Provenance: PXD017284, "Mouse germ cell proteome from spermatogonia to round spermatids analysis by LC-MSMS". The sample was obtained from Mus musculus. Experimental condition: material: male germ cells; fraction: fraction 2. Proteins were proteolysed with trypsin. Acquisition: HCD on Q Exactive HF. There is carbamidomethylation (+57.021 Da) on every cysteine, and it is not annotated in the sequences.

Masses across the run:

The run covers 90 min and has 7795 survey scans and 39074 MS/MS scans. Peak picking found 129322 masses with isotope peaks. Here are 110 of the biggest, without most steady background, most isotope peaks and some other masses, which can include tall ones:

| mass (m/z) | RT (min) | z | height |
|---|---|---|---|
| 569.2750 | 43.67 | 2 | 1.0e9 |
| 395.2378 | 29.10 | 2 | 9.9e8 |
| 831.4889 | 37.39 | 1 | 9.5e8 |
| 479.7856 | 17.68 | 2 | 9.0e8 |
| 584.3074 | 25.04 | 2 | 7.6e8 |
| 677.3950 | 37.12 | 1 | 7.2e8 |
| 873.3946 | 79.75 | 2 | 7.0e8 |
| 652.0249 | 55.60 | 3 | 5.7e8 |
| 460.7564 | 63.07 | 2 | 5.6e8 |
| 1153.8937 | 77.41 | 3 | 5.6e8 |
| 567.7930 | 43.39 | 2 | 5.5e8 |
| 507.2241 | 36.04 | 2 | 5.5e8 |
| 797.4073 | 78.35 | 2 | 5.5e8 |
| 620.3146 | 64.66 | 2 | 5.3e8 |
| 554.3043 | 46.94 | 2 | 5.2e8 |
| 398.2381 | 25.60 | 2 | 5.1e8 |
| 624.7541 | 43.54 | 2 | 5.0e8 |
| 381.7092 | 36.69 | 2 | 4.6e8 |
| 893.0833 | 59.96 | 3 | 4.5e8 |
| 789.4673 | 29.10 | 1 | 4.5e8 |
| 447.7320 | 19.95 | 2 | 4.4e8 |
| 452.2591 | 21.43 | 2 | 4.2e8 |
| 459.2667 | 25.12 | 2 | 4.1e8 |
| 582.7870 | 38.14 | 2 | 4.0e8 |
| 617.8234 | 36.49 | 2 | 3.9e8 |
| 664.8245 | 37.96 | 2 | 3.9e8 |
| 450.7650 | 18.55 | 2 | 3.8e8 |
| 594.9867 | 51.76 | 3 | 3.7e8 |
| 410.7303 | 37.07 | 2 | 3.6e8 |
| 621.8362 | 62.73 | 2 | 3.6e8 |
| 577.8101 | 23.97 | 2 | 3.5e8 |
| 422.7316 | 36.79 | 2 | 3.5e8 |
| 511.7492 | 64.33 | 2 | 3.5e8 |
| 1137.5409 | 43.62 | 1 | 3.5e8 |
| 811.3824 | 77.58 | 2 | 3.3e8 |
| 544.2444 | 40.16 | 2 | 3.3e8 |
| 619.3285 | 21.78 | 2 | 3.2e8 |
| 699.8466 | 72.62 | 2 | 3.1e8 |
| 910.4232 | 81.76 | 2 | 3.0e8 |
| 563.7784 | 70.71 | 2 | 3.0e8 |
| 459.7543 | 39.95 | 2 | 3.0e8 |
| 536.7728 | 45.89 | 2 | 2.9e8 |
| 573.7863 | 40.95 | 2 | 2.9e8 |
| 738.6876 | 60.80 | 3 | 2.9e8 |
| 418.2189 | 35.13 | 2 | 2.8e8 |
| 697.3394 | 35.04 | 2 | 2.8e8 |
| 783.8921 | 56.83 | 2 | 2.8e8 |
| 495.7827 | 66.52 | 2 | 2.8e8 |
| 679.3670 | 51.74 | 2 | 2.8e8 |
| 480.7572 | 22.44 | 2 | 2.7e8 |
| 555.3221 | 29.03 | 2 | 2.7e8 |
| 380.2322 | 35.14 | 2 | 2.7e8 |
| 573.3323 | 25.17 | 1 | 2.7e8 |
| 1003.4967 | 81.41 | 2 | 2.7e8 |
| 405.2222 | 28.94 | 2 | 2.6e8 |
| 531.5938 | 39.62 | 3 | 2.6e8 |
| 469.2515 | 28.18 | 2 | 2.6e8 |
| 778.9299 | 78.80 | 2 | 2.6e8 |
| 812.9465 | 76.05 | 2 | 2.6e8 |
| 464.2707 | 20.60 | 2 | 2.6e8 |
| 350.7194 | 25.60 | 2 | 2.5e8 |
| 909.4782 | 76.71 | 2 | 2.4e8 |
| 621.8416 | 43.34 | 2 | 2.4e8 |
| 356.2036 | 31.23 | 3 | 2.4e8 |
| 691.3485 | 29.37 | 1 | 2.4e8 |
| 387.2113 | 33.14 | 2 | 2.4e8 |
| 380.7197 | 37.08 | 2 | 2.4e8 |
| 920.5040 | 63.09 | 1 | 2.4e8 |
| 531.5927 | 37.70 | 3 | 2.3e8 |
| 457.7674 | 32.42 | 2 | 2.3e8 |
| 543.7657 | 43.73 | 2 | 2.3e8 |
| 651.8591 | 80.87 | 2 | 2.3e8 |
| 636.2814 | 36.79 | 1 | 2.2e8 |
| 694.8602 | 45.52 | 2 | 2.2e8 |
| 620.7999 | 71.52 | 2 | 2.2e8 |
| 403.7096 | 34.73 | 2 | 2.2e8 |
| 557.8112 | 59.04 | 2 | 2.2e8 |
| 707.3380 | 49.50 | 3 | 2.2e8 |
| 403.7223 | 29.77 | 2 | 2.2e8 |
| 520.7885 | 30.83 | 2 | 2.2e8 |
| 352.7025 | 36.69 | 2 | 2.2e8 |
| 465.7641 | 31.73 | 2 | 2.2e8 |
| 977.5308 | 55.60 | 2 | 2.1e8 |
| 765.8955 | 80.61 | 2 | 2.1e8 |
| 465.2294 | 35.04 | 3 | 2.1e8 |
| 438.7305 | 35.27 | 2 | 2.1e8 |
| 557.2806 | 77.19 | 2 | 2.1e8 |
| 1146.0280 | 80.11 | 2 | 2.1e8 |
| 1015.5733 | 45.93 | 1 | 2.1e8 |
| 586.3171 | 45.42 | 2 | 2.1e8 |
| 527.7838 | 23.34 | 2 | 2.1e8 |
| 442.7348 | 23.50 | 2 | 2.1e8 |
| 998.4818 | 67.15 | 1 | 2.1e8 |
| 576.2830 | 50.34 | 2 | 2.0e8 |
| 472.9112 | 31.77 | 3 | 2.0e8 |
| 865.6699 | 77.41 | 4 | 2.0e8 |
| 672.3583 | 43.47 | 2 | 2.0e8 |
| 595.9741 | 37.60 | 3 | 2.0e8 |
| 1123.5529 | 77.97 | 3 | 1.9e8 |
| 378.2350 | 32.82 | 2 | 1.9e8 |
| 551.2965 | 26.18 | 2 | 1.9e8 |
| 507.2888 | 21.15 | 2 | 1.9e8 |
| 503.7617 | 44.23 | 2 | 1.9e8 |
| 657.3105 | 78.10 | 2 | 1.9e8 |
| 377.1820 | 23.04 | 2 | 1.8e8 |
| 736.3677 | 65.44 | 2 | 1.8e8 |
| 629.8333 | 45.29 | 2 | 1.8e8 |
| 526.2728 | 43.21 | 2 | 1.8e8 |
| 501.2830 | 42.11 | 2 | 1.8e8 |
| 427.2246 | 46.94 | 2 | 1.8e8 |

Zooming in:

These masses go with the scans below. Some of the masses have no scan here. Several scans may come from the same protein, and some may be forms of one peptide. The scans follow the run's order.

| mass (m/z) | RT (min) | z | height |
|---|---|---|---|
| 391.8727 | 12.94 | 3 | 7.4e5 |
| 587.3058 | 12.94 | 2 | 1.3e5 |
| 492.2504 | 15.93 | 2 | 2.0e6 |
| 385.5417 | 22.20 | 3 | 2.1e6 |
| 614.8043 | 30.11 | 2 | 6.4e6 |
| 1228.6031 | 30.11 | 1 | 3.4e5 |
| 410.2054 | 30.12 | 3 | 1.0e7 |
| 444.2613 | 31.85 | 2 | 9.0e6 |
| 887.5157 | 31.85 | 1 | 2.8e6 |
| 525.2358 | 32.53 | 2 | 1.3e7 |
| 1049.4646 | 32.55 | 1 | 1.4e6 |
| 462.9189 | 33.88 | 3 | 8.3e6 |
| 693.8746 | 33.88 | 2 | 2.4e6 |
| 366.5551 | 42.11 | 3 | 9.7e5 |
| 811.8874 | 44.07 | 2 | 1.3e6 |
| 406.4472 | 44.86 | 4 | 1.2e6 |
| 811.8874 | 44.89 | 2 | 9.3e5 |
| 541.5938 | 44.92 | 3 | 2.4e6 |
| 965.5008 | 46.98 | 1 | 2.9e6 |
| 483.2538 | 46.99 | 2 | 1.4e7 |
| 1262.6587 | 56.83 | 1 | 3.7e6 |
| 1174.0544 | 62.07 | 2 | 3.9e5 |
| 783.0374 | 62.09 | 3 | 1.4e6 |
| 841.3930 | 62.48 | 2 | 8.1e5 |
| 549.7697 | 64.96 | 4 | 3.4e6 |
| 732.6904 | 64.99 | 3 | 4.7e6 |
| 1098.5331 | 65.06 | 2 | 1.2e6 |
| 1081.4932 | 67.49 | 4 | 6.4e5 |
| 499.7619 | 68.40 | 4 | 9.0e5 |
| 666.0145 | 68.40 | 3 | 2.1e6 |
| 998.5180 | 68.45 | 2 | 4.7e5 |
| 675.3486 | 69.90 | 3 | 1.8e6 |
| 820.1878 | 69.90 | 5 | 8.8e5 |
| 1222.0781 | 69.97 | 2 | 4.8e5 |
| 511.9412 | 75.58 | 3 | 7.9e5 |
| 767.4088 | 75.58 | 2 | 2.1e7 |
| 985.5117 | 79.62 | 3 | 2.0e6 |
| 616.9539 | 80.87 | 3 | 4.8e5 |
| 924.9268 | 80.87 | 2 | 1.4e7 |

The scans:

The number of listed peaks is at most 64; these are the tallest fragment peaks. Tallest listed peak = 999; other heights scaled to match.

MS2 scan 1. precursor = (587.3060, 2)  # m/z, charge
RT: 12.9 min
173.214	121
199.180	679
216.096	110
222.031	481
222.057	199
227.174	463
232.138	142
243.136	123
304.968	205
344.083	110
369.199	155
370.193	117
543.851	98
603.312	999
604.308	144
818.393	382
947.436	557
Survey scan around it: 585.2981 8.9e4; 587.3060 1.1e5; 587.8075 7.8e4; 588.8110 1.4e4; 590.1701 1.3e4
Proposed peptide: ILESQPHHGR
Estimated confidence: secure
Other contenders: none found
Source protein: GPI ethanolamine phosphate transferase 3, catalytic subunit (Pigo, Q9JJI6)
Peak assignments:
- a(2), 199.180
- int. SQ, 216.096
- b(2), 227.174
- y(2), 232.138
- y(3), 369.199
- y(5), 603.312
- y(7), 818.393
- y(8), 947.436

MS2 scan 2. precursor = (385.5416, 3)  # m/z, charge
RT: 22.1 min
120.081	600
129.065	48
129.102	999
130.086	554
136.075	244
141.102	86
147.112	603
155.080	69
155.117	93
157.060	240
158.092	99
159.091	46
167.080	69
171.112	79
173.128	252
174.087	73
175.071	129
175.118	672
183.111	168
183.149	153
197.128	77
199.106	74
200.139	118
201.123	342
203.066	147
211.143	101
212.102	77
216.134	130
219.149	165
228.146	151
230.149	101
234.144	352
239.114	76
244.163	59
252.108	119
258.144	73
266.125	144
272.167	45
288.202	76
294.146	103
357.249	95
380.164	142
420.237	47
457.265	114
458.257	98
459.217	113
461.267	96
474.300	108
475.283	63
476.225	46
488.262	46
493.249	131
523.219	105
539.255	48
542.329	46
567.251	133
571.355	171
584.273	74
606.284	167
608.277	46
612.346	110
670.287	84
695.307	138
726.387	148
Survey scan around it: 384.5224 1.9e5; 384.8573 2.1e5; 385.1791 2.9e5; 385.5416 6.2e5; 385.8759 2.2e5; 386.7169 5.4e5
Proposed peptide: LSDLNHQISK
Estimated confidence: secure
Other contenders: none found
Source protein: Peroxiredoxin-4 (Prdx4, O08807)
Peak assignments:
- y(1)-H2O, 129.102
- y(1)-NH3, 130.086
- y(1), 147.112
- a(2), 173.128
- b(2)-H2O, 183.111
- b(2), 201.123
- y(2)-H2O, 216.134
- y(2), 234.144
- int. NHQ, 380.164
- y(7)(2+), 420.237
- y(4)-NH3, 458.257
- y(4), 475.283
- int. LNHQ, 493.249
- y(5), 612.346
- y(6), 726.387

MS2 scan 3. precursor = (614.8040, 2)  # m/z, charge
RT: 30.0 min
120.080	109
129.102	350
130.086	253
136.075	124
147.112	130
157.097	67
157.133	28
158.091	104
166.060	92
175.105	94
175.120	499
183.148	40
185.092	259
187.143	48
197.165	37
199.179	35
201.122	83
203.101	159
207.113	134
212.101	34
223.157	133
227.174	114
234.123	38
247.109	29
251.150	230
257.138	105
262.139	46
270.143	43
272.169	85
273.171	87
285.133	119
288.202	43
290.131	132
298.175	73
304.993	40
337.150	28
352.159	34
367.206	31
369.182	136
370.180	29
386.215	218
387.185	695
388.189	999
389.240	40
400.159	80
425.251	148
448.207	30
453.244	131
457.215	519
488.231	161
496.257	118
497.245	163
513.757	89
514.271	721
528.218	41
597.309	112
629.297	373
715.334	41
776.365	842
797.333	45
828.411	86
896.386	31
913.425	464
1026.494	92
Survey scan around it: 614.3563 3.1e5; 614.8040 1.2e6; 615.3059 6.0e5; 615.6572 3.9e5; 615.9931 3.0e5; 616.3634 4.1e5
Proposed peptide: TTLHFDQPNR
Estimated confidence: secure
Other contenders: none found
Source protein: RAB11-binding protein RELCH (Relch, Q148V7)
Peak assignments:
- Imm-F, 120.080
- y(1)-NH3, 158.091
- a(2), 175.105
- y(1), 175.120
- b(2)-H2O, 185.092
- b(2), 203.101
- int. PN, 212.101
- int. LH-CO, 223.157
- int. LH, 251.150
- int. HF-CO, 257.138
- int. HF, 285.133
- b(3)-H2O, 298.175
- y(3)-NH3, 369.182
- y(3), 386.215
- int. HFD, 400.159
- a(4), 425.251
- y(7)-H2O(2+), 448.207
- b(4), 453.244
- y(7)(2+), 457.215
- y(4)-H2O, 496.257
- y(4)-NH3, 497.245
- y(8)(2+), 513.757
- y(4), 514.271
- int. HFDQ, 528.218
- y(5), 629.297
- b(6), 715.334
- y(6), 776.365
- y(7)-NH3, 896.386
- y(7), 913.425
- y(8), 1026.494

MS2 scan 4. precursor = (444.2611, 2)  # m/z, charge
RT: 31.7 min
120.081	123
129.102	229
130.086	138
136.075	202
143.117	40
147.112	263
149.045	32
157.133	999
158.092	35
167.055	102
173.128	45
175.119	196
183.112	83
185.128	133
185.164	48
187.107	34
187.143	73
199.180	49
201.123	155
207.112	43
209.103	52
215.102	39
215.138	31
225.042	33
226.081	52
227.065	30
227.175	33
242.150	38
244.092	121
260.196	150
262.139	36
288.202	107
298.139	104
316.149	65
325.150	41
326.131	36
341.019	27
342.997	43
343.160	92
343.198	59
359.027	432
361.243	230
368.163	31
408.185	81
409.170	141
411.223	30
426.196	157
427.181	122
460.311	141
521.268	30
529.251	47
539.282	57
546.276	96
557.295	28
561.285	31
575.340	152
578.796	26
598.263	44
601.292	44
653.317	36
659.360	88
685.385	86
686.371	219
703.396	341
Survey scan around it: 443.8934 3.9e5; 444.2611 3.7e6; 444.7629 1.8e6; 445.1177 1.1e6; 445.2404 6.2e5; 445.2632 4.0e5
Proposed peptide: AIQDVTIK
Estimated confidence: secure
Other contenders: none found
Source protein: RING finger protein 214 (Rnf214, Q8BFU3)
Peak assignments:
- y(1)-H2O, 129.102
- y(1)-NH3, 130.086
- y(1), 147.112
- a(2), 157.133
- int. VT-CO, 173.128
- int. VT-H2O, 183.112
- b(2), 185.128
- int. DV-CO, 187.107
- int. TI-CO, 187.143
- int. VT, 201.123
- int. DV, 215.102
- int. TI, 215.138
- int. IQ, 242.150
- int. QD, 244.092
- y(2), 260.196
- int. DVT-H2O, 298.139
- int. DVT, 316.149
- int. QDV, 343.160
- y(6)-H2O(2+), 343.198
- y(3), 361.243
- y(4), 460.311
- y(5), 575.340
- y(6)-H2O, 685.385
- y(6)-NH3, 686.371
- y(6), 703.396

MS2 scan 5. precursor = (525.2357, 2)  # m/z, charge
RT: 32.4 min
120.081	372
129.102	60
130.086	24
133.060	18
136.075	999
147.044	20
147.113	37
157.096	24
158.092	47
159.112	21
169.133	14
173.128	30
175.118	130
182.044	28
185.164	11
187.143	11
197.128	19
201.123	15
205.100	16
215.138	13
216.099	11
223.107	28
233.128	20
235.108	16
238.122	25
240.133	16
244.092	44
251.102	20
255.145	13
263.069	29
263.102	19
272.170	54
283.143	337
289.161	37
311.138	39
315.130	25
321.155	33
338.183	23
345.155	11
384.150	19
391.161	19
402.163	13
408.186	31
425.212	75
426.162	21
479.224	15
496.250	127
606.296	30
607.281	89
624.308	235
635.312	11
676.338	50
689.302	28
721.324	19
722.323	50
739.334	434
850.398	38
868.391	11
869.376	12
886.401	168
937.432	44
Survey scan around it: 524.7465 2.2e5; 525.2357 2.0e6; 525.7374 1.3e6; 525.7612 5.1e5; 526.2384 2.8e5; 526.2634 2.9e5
Proposed peptide: YFDQASYR
Estimated confidence: secure
Other contenders: none found
Source protein: Transketolase-like protein 1 (Tktl1, Q99MX0)
Peak assignments:
- Imm-F, 120.081
- Imm-Y, 136.075
- y(1)-NH3, 158.092
- y(1), 175.118
- int. DQ-CO, 216.099
- int. SY-CO, 223.107
- int. FD-CO, 235.108
- int. DQ, 244.092
- int. SY, 251.102
- int. FD, 263.102
- a(2), 283.143
- b(2), 311.138
- int. DQA, 315.130
- y(2)-NH3, 321.155
- y(2), 338.183
- int. FDQ, 391.161
- int. DQAS, 402.163
- y(3)-NH3, 408.186
- y(3), 425.212
- b(3), 426.162
- y(4)-NH3, 479.224
- y(4), 496.250
- y(5)-H2O, 606.296
- y(5)-NH3, 607.281
- y(5), 624.308
- y(6)-H2O, 721.324
- y(6), 739.334
- y(7)-H2O, 868.391
- y(7)-NH3, 869.376
- y(7), 886.401

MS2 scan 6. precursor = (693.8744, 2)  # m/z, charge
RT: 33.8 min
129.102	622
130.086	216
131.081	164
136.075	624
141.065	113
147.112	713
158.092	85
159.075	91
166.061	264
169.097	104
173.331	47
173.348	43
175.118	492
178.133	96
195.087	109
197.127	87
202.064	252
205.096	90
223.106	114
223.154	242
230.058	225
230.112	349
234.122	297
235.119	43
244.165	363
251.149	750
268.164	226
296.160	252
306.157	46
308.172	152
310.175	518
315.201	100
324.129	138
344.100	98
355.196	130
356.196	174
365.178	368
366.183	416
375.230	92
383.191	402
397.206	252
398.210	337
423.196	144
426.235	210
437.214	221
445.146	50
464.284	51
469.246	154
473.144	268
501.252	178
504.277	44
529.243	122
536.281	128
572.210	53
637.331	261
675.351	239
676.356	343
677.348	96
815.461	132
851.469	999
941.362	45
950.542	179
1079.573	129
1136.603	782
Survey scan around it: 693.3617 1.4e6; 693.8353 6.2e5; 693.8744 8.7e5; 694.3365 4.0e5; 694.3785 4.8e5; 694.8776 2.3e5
Proposed peptide: LHGEVPHIEVTR
Estimated confidence: secure
Other contenders: none found
Source protein: RAB11-binding protein RELCH (Relch, Q148V7)
Peak assignments:
- y(1)-NH3, 158.092
- y(1), 175.118
- a(2), 223.154
- b(2), 251.149
- b(3), 308.172
- int. HGE, 324.129
- y(3), 375.230
- int. GEVP, 383.191
- int. HGEV, 423.196
- y(7)(2+), 426.235
- b(4), 437.214
- y(4), 504.277
- b(5), 536.281
- y(11)(2+), 637.331
- y(7), 851.469
- y(8), 950.542
- y(9), 1079.573
- y(10), 1136.603

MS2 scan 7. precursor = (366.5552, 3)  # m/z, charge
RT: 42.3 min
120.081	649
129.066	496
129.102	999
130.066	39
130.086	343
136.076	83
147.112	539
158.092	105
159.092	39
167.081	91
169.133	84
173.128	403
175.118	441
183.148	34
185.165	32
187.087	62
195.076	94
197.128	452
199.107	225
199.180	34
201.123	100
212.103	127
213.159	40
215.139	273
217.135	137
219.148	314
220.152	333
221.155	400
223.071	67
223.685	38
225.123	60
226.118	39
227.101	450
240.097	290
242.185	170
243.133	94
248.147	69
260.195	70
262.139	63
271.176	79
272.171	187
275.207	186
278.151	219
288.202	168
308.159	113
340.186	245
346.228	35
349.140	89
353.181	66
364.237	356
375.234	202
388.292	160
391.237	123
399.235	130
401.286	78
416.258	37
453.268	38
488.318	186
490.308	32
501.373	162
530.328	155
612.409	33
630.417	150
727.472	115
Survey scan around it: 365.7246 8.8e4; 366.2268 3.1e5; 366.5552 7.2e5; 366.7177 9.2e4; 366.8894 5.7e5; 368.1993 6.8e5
Proposed peptide: EQLPEILKK
Estimated confidence: secure
Other contenders: none found
Source protein: Melanoma-associated antigen B4 (Mageb4, A2A9R3)
Peak assignments:
- y(1)-H2O, 129.102
- y(1)-NH3, 130.086
- y(1), 147.112
- b(2)-H2O, 240.097
- y(2), 275.207
- int. LPE, 340.186
- b(3)-H2O, 353.181
- y(6)(2+), 364.237
- y(3), 388.292
- int. LPEI, 453.268
- y(4), 501.373
- y(5)-H2O, 612.409
- y(5), 630.417
- y(6), 727.472

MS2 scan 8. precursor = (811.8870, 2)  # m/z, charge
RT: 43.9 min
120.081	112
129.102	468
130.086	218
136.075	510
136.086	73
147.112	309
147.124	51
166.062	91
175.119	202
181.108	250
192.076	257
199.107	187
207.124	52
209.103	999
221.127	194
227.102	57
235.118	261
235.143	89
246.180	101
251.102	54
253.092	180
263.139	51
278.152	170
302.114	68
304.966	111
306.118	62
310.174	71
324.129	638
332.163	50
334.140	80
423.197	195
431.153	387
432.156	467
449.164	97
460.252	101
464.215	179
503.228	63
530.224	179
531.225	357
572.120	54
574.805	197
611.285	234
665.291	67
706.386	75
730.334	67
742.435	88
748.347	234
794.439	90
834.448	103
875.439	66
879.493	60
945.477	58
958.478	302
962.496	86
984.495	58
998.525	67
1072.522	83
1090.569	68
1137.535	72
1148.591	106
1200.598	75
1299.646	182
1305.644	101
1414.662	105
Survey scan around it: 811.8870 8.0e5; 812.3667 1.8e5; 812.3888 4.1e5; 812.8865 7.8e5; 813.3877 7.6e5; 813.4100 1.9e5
Proposed peptide: AHDVQNPLHFGEMK
Estimated confidence: secure
Other contenders: none found
Source protein: Nuclear pore membrane glycoprotein 210 (Nup210, Q9QY81)
Peak assignments:
- Imm-F, 120.081
- y(1)-H2O, 129.102
- y(1)-NH3, 130.086
- y(1), 147.112
- a(2), 181.108
- b(2), 209.103
- int. HD, 253.092
- y(2), 278.152
- b(3)-H2O, 306.118
- b(3), 324.129
- int. FGE, 334.140
- b(4), 423.197
- y(4), 464.215
- y(5), 611.285
- y(6)-H2O, 730.334
- y(6), 748.347
- b(8), 875.439
- y(8), 958.478
- y(9), 1072.522
- y(11), 1299.646
- y(12), 1414.662

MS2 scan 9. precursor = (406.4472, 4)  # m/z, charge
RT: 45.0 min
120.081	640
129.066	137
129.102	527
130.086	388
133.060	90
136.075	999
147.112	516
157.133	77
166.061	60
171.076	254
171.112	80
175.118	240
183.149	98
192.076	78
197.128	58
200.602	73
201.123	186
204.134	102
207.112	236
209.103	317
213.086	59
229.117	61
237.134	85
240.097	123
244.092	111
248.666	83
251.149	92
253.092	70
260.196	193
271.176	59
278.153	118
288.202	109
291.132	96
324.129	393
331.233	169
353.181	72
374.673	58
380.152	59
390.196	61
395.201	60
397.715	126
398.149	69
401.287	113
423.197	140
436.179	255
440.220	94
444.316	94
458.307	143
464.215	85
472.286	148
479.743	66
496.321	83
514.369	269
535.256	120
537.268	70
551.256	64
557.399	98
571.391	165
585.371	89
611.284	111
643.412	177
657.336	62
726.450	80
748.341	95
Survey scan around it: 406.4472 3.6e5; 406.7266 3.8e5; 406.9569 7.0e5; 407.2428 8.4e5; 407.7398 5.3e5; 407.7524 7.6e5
Same neutral mass as scan 8, at another charge. Recurring here: scan 8's b(2), b(3), b(4), y(1), y(2), y(4), y(5) and y(6).
Proposed peptide: AHDVQNPLHFGEMK
Estimated confidence: secure
Other contenders: none found
Source protein: Nuclear pore membrane glycoprotein 210 (Nup210, Q9QY81)
Peak assignments:
- Imm-F, 120.081
- y(1)-H2O, 129.102
- y(1)-NH3, 130.086
- y(1), 147.112
- b(2), 209.103
- y(2), 278.153
- b(3), 324.129
- y(6)(2+), 374.673
- a(4), 395.201
- b(4), 423.197
- y(4), 464.215
- y(8)(2+), 479.743
- b(5), 551.256
- y(5), 611.284
- y(6), 748.341

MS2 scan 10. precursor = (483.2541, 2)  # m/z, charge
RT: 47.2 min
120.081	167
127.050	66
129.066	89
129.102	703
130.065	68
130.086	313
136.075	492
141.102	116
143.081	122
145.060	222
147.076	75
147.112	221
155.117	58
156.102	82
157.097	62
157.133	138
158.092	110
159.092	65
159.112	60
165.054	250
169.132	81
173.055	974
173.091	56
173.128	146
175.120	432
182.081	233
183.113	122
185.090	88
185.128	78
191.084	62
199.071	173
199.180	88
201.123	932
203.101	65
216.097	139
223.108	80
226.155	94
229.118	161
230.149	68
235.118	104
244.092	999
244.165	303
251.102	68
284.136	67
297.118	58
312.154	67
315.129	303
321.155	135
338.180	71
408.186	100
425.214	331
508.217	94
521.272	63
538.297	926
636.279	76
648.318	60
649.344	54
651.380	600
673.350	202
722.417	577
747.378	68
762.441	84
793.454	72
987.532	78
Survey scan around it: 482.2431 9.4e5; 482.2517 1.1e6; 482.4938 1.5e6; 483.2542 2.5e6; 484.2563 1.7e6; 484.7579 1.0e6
Proposed peptide: DGAAILSYR
Estimated confidence: secure
Other contenders: none found
Source protein: Nuclear pore membrane glycoprotein 210 (Nup210, Q9QY81)
Peak assignments:
- int. GA, 129.066
- Imm-Y, 136.075
- int. AA, 143.081
- a(2), 145.060
- int. AI-CO, 157.133
- y(1)-NH3, 158.092
- b(2), 173.055
- int. LS-CO, 173.128
- y(1), 175.120
- int. LS-H2O, 183.113
- int. AI, 185.128
- int. LS, 201.123
- a(3), 216.097
- int. SY-CO, 223.108
- b(3), 244.092
- int. SY, 251.102
- b(4)-H2O, 297.118
- b(4), 315.129
- y(2)-NH3, 321.155
- y(2), 338.180
- y(3)-NH3, 408.186
- y(3), 425.214
- y(4)-NH3, 521.272
- y(4), 538.297
- y(5), 651.380
- y(6), 722.417
- y(7), 793.454

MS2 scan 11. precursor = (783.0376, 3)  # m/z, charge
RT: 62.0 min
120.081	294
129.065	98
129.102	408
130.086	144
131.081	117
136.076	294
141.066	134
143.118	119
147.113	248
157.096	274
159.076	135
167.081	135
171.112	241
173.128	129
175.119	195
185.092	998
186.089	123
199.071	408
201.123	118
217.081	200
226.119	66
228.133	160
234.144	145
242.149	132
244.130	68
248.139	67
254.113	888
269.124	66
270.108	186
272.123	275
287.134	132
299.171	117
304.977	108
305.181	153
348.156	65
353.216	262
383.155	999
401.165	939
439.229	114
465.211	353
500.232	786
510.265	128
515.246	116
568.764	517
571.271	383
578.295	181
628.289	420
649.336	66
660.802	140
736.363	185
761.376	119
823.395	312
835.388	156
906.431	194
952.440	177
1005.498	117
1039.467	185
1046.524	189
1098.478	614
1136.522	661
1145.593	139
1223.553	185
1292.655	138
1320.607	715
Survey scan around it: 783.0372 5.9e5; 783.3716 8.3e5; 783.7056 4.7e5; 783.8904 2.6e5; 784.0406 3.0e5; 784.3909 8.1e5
Proposed peptide: (+42.01)-AASEVAGLGAGTPSPSESSALCASK
Estimated confidence: secure
Other contenders: none found
Source protein: RING finger protein 214 (Rnf214, Q8BFU3)
Peak assignments:
- int. AG, 129.065
- y(1)-H2O, 129.102
- y(1)-NH3, 130.086
- int. AS-CO, 131.081
- int. AS-H2O, 141.066
- int. VA-CO, 143.118
- y(1), 147.113
- a(2), 157.096
- int. AS, 159.076
- b(2)-H2O, 167.081
- int. VA, 171.112
- b(2), 185.092
- int. GAG, 186.089
- int. SE-H2O, 199.071
- int. SE, 217.081
- int. VAG, 228.133
- y(2), 234.144
- int. AGL, 242.149
- a(3), 244.130
- b(3)-H2O, 254.113
- b(3), 272.123
- int. GAGT, 287.134
- int. AGLG, 299.171
- y(3), 305.181
- b(4)-H2O, 383.155
- b(4), 401.165
- y(4), 465.211
- b(5), 500.232
- y(11)(2+), 568.764
- b(6), 571.271
- y(5), 578.295
- b(7), 628.289
- y(6), 649.336
- y(13)(2+), 660.802
- y(7), 736.363
- y(8), 823.395
- y(9), 952.440
- y(10), 1039.467
- y(11), 1136.522
- y(12), 1223.553
- y(13), 1320.607

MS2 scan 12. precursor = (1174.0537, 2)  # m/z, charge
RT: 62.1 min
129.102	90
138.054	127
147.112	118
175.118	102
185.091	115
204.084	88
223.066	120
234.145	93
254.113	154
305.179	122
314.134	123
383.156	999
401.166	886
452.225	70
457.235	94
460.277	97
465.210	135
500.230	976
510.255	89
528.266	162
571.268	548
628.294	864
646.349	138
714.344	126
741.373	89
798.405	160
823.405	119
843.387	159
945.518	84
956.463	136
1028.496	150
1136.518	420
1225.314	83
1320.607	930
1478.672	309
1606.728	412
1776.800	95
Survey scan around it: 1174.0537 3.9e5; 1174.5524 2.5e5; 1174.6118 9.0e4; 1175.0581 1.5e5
Same neutral mass as scan 11, in a different charge state and at about the same time. The peaks in common include that scan's b(7), y(1), y(2), y(3), y(4), y(8), y(11) and y(13).
Proposed peptide: (+42.01)-AASEVAGLGAGTPSPSESSALCASK
Estimated confidence: secure
Other contenders: none found
Source protein: RING finger protein 214 (Rnf214, Q8BFU3)
Peak assignments:
- y(1)-H2O, 129.102
- y(1), 147.112
- b(2), 185.091
- y(2), 234.145
- b(3)-H2O, 254.113
- y(3), 305.179
- int. PSE, 314.134
- b(4)-H2O, 383.156
- b(4), 401.166
- y(4), 465.210
- b(5), 500.230
- b(6), 571.268
- b(7), 628.294
- b(8), 741.373
- b(9), 798.405
- y(8), 823.405
- y(11), 1136.518
- y(13), 1320.607
- y(15), 1478.672
- y(17), 1606.728

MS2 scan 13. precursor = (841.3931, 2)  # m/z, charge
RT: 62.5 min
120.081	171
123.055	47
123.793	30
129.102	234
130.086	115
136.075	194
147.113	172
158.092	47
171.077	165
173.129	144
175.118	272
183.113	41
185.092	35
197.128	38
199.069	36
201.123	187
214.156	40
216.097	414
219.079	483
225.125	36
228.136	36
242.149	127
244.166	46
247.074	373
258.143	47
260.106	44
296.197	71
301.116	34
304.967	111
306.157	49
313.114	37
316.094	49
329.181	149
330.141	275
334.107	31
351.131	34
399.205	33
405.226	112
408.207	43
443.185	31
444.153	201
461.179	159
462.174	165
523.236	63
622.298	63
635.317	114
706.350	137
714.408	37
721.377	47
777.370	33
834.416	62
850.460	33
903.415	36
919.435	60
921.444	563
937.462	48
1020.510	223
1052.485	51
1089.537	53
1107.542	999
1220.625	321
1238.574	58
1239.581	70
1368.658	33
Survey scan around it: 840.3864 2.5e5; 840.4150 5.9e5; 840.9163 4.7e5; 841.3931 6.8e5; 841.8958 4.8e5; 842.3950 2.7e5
Proposed peptide: DMSQISVSQATEVMR
Estimated confidence: secure
Other contenders: none found
Source protein: Nuclear factor of activated T-cells, cytoplasmic 3 (Nfatc3, P97305)
Peak assignments:
- y(1)-NH3, 158.092
- int. IS-CO, 173.129
- y(1), 175.118
- int. IS-H2O, 183.113
- int. IS, 201.123
- int. QI-CO, 214.156
- int. SQ, 216.097
- a(2), 219.079
- int. QI, 242.149
- b(2), 247.074
- y(2), 306.157
- b(3)-H2O, 316.094
- int. SQI, 329.181
- b(3), 334.107
- y(3), 405.226
- b(4)-H2O, 444.153
- y(5), 635.317
- y(6), 706.350
- y(7), 834.416
- y(8), 921.444
- y(9), 1020.510
- y(10)-H2O, 1089.537
- y(10), 1107.542
- y(11), 1220.625

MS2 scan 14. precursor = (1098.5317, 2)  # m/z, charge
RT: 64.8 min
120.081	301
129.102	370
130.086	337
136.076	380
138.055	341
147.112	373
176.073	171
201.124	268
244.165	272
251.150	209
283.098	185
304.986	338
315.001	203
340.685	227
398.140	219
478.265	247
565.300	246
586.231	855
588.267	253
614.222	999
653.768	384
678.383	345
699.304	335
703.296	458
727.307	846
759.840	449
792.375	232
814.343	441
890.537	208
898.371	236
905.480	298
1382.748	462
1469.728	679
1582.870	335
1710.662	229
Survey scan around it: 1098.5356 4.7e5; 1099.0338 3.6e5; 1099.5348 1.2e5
Proposed peptide: TDMEHLSPEHEVILSSMIK
Estimated confidence: secure
Other contenders: none found
Source protein: RAB11-binding protein RELCH (Relch, Q148V7)
Peak assignments:
- y(1)-H2O, 129.102
- y(1)-NH3, 130.086
- y(1), 147.112
- int. LS, 201.124
- int. HL, 251.150
- y(4), 478.265
- y(5), 565.300
- a(5), 586.231
- b(5), 614.222
- b(11)(2+), 653.768
- y(6), 678.383
- b(12)(2+), 703.296
- b(6), 727.307
- b(13)(2+), 759.840
- b(7), 814.343
- y(8), 890.537
- y(12), 1382.748
- y(14), 1582.870

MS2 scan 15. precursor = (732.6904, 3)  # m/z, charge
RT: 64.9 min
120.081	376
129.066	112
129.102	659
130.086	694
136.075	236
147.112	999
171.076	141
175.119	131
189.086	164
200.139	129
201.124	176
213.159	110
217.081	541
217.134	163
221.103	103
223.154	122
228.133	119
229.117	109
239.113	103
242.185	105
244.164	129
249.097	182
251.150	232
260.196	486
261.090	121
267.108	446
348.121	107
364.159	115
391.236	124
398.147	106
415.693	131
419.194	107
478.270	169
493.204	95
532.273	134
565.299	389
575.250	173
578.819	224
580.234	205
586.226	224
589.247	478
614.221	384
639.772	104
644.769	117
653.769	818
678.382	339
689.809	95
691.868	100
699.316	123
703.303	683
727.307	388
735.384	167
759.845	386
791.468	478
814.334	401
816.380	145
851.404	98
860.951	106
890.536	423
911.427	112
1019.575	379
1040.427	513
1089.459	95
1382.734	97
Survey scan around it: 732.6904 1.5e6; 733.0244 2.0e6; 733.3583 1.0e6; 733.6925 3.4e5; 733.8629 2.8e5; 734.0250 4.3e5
Same neutral mass as scan 14, in a different charge state and at about the same time. Shared peaks include that scan's b(12)(2+), b(13)(2+), y(1), y(4), y(5), y(6), y(8) and y(12).
Proposed peptide: TDMEHLSPEHEVILSSMIK
Estimated confidence: secure
Other contenders: none found
Source protein: RAB11-binding protein RELCH (Relch, Q148V7)
Peak assignments:
- y(1)-H2O, 129.102
- y(1)-NH3, 130.086
- y(1), 147.112
- a(2), 189.086
- int. LS, 201.124
- int. VI, 213.159
- b(2), 217.081
- int. HL-CO, 223.154
- int. EV, 229.117
- int. EH-CO, 239.113
- y(2)-H2O, 242.185
- int. EH-H2O, 249.097
- int. HL, 251.150
- y(2), 260.196
- int. ME, 261.090
- int. EH, 267.108
- b(3), 348.121
- b(6)(2+), 364.159
- y(3), 391.236
- int. MEH, 398.147
- int. LSSM, 419.194
- y(4), 478.270
- int. PEHE, 493.204
- y(5), 565.299
- y(10)(2+), 578.819
- a(5), 586.226
- b(10)(2+), 589.247
- b(5), 614.221
- b(11)-H2O(2+), 644.769
- b(11)(2+), 653.769
- y(6), 678.382
- y(12)(2+), 691.868
- b(12)(2+), 703.303
- b(6), 727.307
- y(13)(2+), 735.384
- b(13)(2+), 759.845
- y(7), 791.468
- b(7), 814.334
- b(14)(2+), 816.380
- y(8), 890.536
- y(9), 1019.575
- b(9), 1040.427
- y(12), 1382.734

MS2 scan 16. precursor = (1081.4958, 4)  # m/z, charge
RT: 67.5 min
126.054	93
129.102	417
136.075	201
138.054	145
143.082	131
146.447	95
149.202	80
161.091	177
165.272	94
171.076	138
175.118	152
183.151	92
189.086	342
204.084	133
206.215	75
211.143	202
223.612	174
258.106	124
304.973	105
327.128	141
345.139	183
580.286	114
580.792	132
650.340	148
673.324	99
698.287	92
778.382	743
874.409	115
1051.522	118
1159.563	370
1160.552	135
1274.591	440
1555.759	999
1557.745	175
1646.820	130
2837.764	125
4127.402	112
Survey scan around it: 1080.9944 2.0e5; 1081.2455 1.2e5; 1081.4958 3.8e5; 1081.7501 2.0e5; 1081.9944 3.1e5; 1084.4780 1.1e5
Proposed peptide: no reliable match

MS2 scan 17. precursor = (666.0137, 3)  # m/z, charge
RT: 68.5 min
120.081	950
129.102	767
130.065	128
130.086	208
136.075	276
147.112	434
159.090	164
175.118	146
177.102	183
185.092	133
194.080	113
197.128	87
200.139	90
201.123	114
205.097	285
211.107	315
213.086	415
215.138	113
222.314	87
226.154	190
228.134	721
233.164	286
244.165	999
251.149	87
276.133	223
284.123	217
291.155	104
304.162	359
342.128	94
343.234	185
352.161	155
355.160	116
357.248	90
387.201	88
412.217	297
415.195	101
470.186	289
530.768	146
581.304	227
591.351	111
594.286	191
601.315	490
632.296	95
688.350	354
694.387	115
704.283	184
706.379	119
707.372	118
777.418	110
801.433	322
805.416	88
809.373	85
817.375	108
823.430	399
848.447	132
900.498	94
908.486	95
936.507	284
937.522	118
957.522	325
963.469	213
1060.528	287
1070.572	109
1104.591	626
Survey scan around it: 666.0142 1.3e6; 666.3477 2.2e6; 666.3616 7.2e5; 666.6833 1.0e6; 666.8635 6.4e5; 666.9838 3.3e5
Proposed peptide: TKDVHLEIPDAADSFIPK
Estimated confidence: secure
Other contenders: none found
Source protein: RAB11-binding protein RELCH (Relch, Q148V7)
Peak assignments:
- Imm-F, 120.081
- y(1)-H2O, 129.102
- y(1)-NH3, 130.086
- y(1), 147.112
- y(2)-H2O, 226.154
- y(2), 244.165
- int. PDA, 284.123
- b(5)(2+), 291.155
- int. DVH, 352.161
- int. PDAA, 355.160
- y(3), 357.248
- b(7)(2+), 412.217
- int. PDAAD, 470.186
- y(10)(2+), 530.768
- b(5), 581.304
- y(5), 591.351
- b(11)-H2O(2+), 601.315
- b(6), 694.387
- y(6), 706.379
- y(7), 777.418
- b(7)-H2O, 805.416
- b(7), 823.430
- y(8), 848.447
- b(8), 936.507
- y(9), 963.469
- y(10), 1060.528

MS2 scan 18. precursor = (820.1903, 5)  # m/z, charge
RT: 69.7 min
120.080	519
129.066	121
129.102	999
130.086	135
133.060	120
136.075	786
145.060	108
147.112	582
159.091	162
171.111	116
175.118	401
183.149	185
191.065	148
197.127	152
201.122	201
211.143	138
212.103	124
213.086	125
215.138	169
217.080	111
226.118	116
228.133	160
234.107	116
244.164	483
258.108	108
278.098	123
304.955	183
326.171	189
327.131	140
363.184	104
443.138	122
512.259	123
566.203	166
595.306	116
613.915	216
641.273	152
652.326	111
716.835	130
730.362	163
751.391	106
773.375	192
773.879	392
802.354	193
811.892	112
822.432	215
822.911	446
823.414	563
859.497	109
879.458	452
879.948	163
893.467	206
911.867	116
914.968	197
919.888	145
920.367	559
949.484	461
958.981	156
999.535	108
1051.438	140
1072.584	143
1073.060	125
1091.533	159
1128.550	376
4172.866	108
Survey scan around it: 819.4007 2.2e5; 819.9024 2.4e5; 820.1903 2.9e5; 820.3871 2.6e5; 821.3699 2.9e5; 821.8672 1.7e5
Proposed peptide: not identified

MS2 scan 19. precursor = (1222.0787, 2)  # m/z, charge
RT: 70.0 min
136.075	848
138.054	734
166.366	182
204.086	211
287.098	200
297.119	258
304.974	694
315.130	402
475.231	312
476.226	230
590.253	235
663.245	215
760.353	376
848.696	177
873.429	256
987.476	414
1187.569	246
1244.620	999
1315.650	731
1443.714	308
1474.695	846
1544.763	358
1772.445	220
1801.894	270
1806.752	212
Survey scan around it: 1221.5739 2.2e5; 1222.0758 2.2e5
Proposed peptide: EANYYGSLTQAGTVNLGLDENGR selected as M+1
Estimated confidence: secure
Other contenders: none found
Source protein: Inositol-3-phosphate synthase 1 (Isyna1, Q9JHU9)
Peak assignments:
- Imm-Y, 136.075
- b(3)-H2O, 297.119
- b(3), 315.130
- y(4), 475.231
- y(5), 590.253
- y(7), 760.353
- y(8), 873.429
- y(9), 987.476
- y(12), 1244.620
- y(13), 1315.650
- y(14), 1443.714
- y(15), 1544.763
- y(18), 1801.894

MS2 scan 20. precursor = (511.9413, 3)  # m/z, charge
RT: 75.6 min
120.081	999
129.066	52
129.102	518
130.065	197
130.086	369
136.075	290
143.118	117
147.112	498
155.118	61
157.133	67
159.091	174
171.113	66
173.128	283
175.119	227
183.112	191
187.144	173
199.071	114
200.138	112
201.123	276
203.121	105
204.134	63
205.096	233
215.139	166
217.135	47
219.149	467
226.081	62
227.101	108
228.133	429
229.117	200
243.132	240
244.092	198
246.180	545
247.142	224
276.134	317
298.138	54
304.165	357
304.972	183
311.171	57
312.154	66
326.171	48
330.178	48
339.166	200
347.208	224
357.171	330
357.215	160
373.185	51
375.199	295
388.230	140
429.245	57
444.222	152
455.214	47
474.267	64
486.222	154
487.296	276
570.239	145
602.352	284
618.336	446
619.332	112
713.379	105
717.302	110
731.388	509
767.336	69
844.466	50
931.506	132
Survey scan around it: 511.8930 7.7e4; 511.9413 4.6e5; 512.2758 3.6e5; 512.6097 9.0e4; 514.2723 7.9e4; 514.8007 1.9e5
Proposed peptide: VFGAVESLENLEVK
Estimated confidence: secure
Other contenders: none found
Source protein: Nuclear pore membrane glycoprotein 210 (Nup210, Q9QY81)
Peak assignments:
- Imm-F, 120.081
- y(1)-H2O, 129.102
- y(1)-NH3, 130.086
- y(1), 147.112
- a(2), 219.149
- int. GAV, 228.133
- y(2), 246.180
- b(2), 247.142
- int. FGA, 276.134
- b(3), 304.165
- a(4), 347.208
- y(3)-H2O, 357.215
- b(4), 375.199
- b(5), 474.267
- y(5), 602.352
- y(6)-H2O, 713.379
- y(6), 731.388
- y(7), 844.466
- y(8), 931.506
Probable second peptide in the scan: FPEVEDVVMVNVR (3+, m/z 511.60): y(1) 175.119, y(3) 388.230, y(4) 487.296, y(5) 618.336, b(6) 717.302

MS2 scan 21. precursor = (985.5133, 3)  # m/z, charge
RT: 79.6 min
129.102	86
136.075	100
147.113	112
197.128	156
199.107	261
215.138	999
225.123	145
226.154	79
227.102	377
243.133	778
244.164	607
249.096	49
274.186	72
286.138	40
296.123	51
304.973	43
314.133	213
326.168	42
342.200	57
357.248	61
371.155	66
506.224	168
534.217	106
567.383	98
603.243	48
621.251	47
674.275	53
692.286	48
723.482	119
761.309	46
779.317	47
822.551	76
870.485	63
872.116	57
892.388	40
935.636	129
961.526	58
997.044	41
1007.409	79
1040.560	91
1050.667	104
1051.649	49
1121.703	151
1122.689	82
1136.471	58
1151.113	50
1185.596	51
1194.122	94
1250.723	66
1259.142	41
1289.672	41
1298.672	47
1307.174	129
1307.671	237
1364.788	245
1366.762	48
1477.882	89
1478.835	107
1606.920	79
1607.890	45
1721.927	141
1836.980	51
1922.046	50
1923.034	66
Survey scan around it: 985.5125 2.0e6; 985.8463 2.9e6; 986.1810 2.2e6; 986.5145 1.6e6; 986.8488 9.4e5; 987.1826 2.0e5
Proposed peptide: EIVPESGYSASIDEINEADLVRPLLPK
Estimated confidence: secure
Other contenders: none found
Source protein: Protein SON (Son, Q9QX47)
Peak assignments:
- y(1)-H2O, 129.102
- Imm-Y, 136.075
- y(1), 147.113
- int. VP, 197.128
- int. PE-CO, 199.107
- a(2), 215.138
- b(2)-H2O, 225.123
- y(2)-H2O, 226.154
- int. PE, 227.102
- b(2), 243.133
- y(2), 244.164
- int. PES-H2O, 296.123
- int. PES, 314.133
- int. VPE, 326.168
- b(3), 342.200
- y(3), 357.248
- int. PESG, 371.155
- int. PESGY, 534.217
- y(5), 567.383
- int. PESGYS, 621.251
- y(6), 723.482
- y(7), 822.551
- y(8), 935.636
- y(17)(2+), 961.526
- y(18)(2+), 997.044
- y(19)(2+), 1040.560
- y(9), 1050.667
- y(10), 1121.703
- y(22)(2+), 1194.122
- y(11), 1250.723
- y(24)-NH3(2+), 1298.672
- y(24)(2+), 1307.174
- y(24)(2+) 13C, 1307.671
- y(12), 1364.788
- y(13), 1477.882
- y(14), 1606.920
- y(15), 1721.927
- y(17), 1922.046
- y(17) 13C, 1923.034

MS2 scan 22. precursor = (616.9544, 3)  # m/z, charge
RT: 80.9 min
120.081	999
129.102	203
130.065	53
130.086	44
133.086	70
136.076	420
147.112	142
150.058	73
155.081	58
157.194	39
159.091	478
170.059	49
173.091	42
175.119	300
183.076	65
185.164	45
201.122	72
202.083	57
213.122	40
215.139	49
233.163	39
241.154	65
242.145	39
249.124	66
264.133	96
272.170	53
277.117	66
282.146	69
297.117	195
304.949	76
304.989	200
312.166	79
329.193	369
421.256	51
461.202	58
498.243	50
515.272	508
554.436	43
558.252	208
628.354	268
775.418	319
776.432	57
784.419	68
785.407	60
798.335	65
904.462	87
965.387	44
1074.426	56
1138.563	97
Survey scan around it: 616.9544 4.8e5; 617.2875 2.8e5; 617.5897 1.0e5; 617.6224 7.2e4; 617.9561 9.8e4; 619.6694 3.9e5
Proposed peptide: EANSDPPSFEFLWGPR
Estimated confidence: secure
Other contenders: none found
Source protein: Melanoma-associated antigen B4 (Mageb4, A2A9R3)
Peak assignments:
- Imm-F, 120.081
- int. GP, 155.081
- Imm-W, 159.091
- a(2), 173.091
- y(1), 175.119
- b(2)-H2O, 183.076
- int. NS, 202.083
- int. FE-CO, 249.124
- int. PPS-H2O, 264.133
- y(2), 272.170
- int. FE, 277.117
- int. PPS, 282.146
- b(3)-H2O, 297.117
- y(3)-NH3, 312.166
- y(3), 329.193
- int. PSFE, 461.202
- y(4)-NH3, 498.243
- y(4), 515.272
- int. PPSFE, 558.252
- y(5), 628.354
- y(6), 775.418
- b(8), 798.335
- y(7), 904.462
- b(10), 1074.426
- y(9), 1138.563

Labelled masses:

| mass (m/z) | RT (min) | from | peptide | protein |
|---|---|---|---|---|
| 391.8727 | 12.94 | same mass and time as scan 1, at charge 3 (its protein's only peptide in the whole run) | ILESQPHHGR | Pigo (rests on one peptide) |
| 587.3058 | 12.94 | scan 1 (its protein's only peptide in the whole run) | ILESQPHHGR | Pigo (rests on one peptide) |
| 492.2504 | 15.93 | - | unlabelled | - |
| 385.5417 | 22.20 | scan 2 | LSDLNHQISK | Prdx4 |
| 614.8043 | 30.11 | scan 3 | TTLHFDQPNR | Relch |
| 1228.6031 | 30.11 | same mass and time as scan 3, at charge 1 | TTLHFDQPNR | Relch |
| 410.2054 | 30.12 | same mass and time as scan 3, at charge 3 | TTLHFDQPNR | Relch |
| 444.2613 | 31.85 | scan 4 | AIQDVTIK | Rnf214 |
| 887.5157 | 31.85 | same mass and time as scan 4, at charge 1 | AIQDVTIK | Rnf214 |
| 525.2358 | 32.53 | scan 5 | YFDQASYR | Tktl1 |
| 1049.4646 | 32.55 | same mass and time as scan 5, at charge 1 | YFDQASYR | Tktl1 |
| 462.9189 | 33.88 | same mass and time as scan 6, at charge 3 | LHGEVPHIEVTR | Relch |
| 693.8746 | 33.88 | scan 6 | LHGEVPHIEVTR | Relch |
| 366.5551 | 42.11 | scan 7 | EQLPEILKK | Mageb4 |
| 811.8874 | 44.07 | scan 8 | AHDVQNPLHFGEMK | Nup210 |
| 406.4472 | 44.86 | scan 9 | AHDVQNPLHFGEMK | Nup210 |
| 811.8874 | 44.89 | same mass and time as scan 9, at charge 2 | AHDVQNPLHFGEMK | Nup210 |
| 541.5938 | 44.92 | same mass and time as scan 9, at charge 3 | AHDVQNPLHFGEMK | Nup210 |
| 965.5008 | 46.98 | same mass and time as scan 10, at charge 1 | DGAAILSYR | Nup210 |
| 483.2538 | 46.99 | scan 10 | DGAAILSYR | Nup210 |
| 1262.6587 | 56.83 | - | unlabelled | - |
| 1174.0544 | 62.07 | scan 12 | (+42.01)-AASEVAGLGAGTPSPSESSALCASK | Rnf214 |
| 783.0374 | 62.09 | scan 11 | (+42.01)-AASEVAGLGAGTPSPSESSALCASK | Rnf214 |
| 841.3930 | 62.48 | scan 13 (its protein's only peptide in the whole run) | DMSQISVSQATEVMR | Nfatc3 (rests on one peptide) |
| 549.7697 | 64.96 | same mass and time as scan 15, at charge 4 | TDMEHLSPEHEVILSSMIK | Relch |
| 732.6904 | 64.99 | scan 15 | TDMEHLSPEHEVILSSMIK | Relch |
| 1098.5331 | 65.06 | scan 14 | TDMEHLSPEHEVILSSMIK | Relch |
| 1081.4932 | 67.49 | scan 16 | unlabelled | - |
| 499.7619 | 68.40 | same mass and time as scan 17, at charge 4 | TKDVHLEIPDAADSFIPK | Relch |
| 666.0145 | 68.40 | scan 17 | TKDVHLEIPDAADSFIPK | Relch |
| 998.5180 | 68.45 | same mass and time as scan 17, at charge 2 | TKDVHLEIPDAADSFIPK | Relch |
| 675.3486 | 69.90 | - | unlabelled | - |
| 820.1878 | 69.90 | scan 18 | unlabelled | - |
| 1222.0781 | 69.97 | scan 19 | EANYYGSLTQAGTVNLGLDENGR selected as M+1 | Isyna1 |
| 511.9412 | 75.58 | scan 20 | VFGAVESLENLEVK | Nup210 |
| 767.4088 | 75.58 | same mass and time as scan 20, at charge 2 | VFGAVESLENLEVK | Nup210 |
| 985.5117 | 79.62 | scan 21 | EIVPESGYSASIDEINEADLVRPLLPK | Son |
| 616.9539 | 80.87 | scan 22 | EANSDPPSFEFLWGPR | Mageb4 |
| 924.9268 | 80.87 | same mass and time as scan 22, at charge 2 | EANSDPPSFEFLWGPR | Mageb4 |

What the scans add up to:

- Scans 3, 6, 14, 15 and 17: 4 peptides of RAB11-binding protein RELCH (Relch, Q148V7). These scans cover residues 433-450, 474-483, 775-786 and 1143-1161 of its 1216 residues.
- Scans 4, 11 and 12: 2 peptides of RING finger protein 214 (Rnf214, Q8BFU3). These scans cover residues 2-26 and 278-285 of its 668 residues.
- Scans 7 and 22: 2 peptides of Melanoma-associated antigen B4 (Mageb4, A2A9R3). These scans cover residues 147-155 and 263-278 of its 556 residues.
- Scans 8, 9, 10 and 20: 3 peptides of Nuclear pore membrane glycoprotein 210 (Nup210, Q9QY81). These scans cover residues 516-529, 1313-1321 and 1711-1724 of its 1886 residues.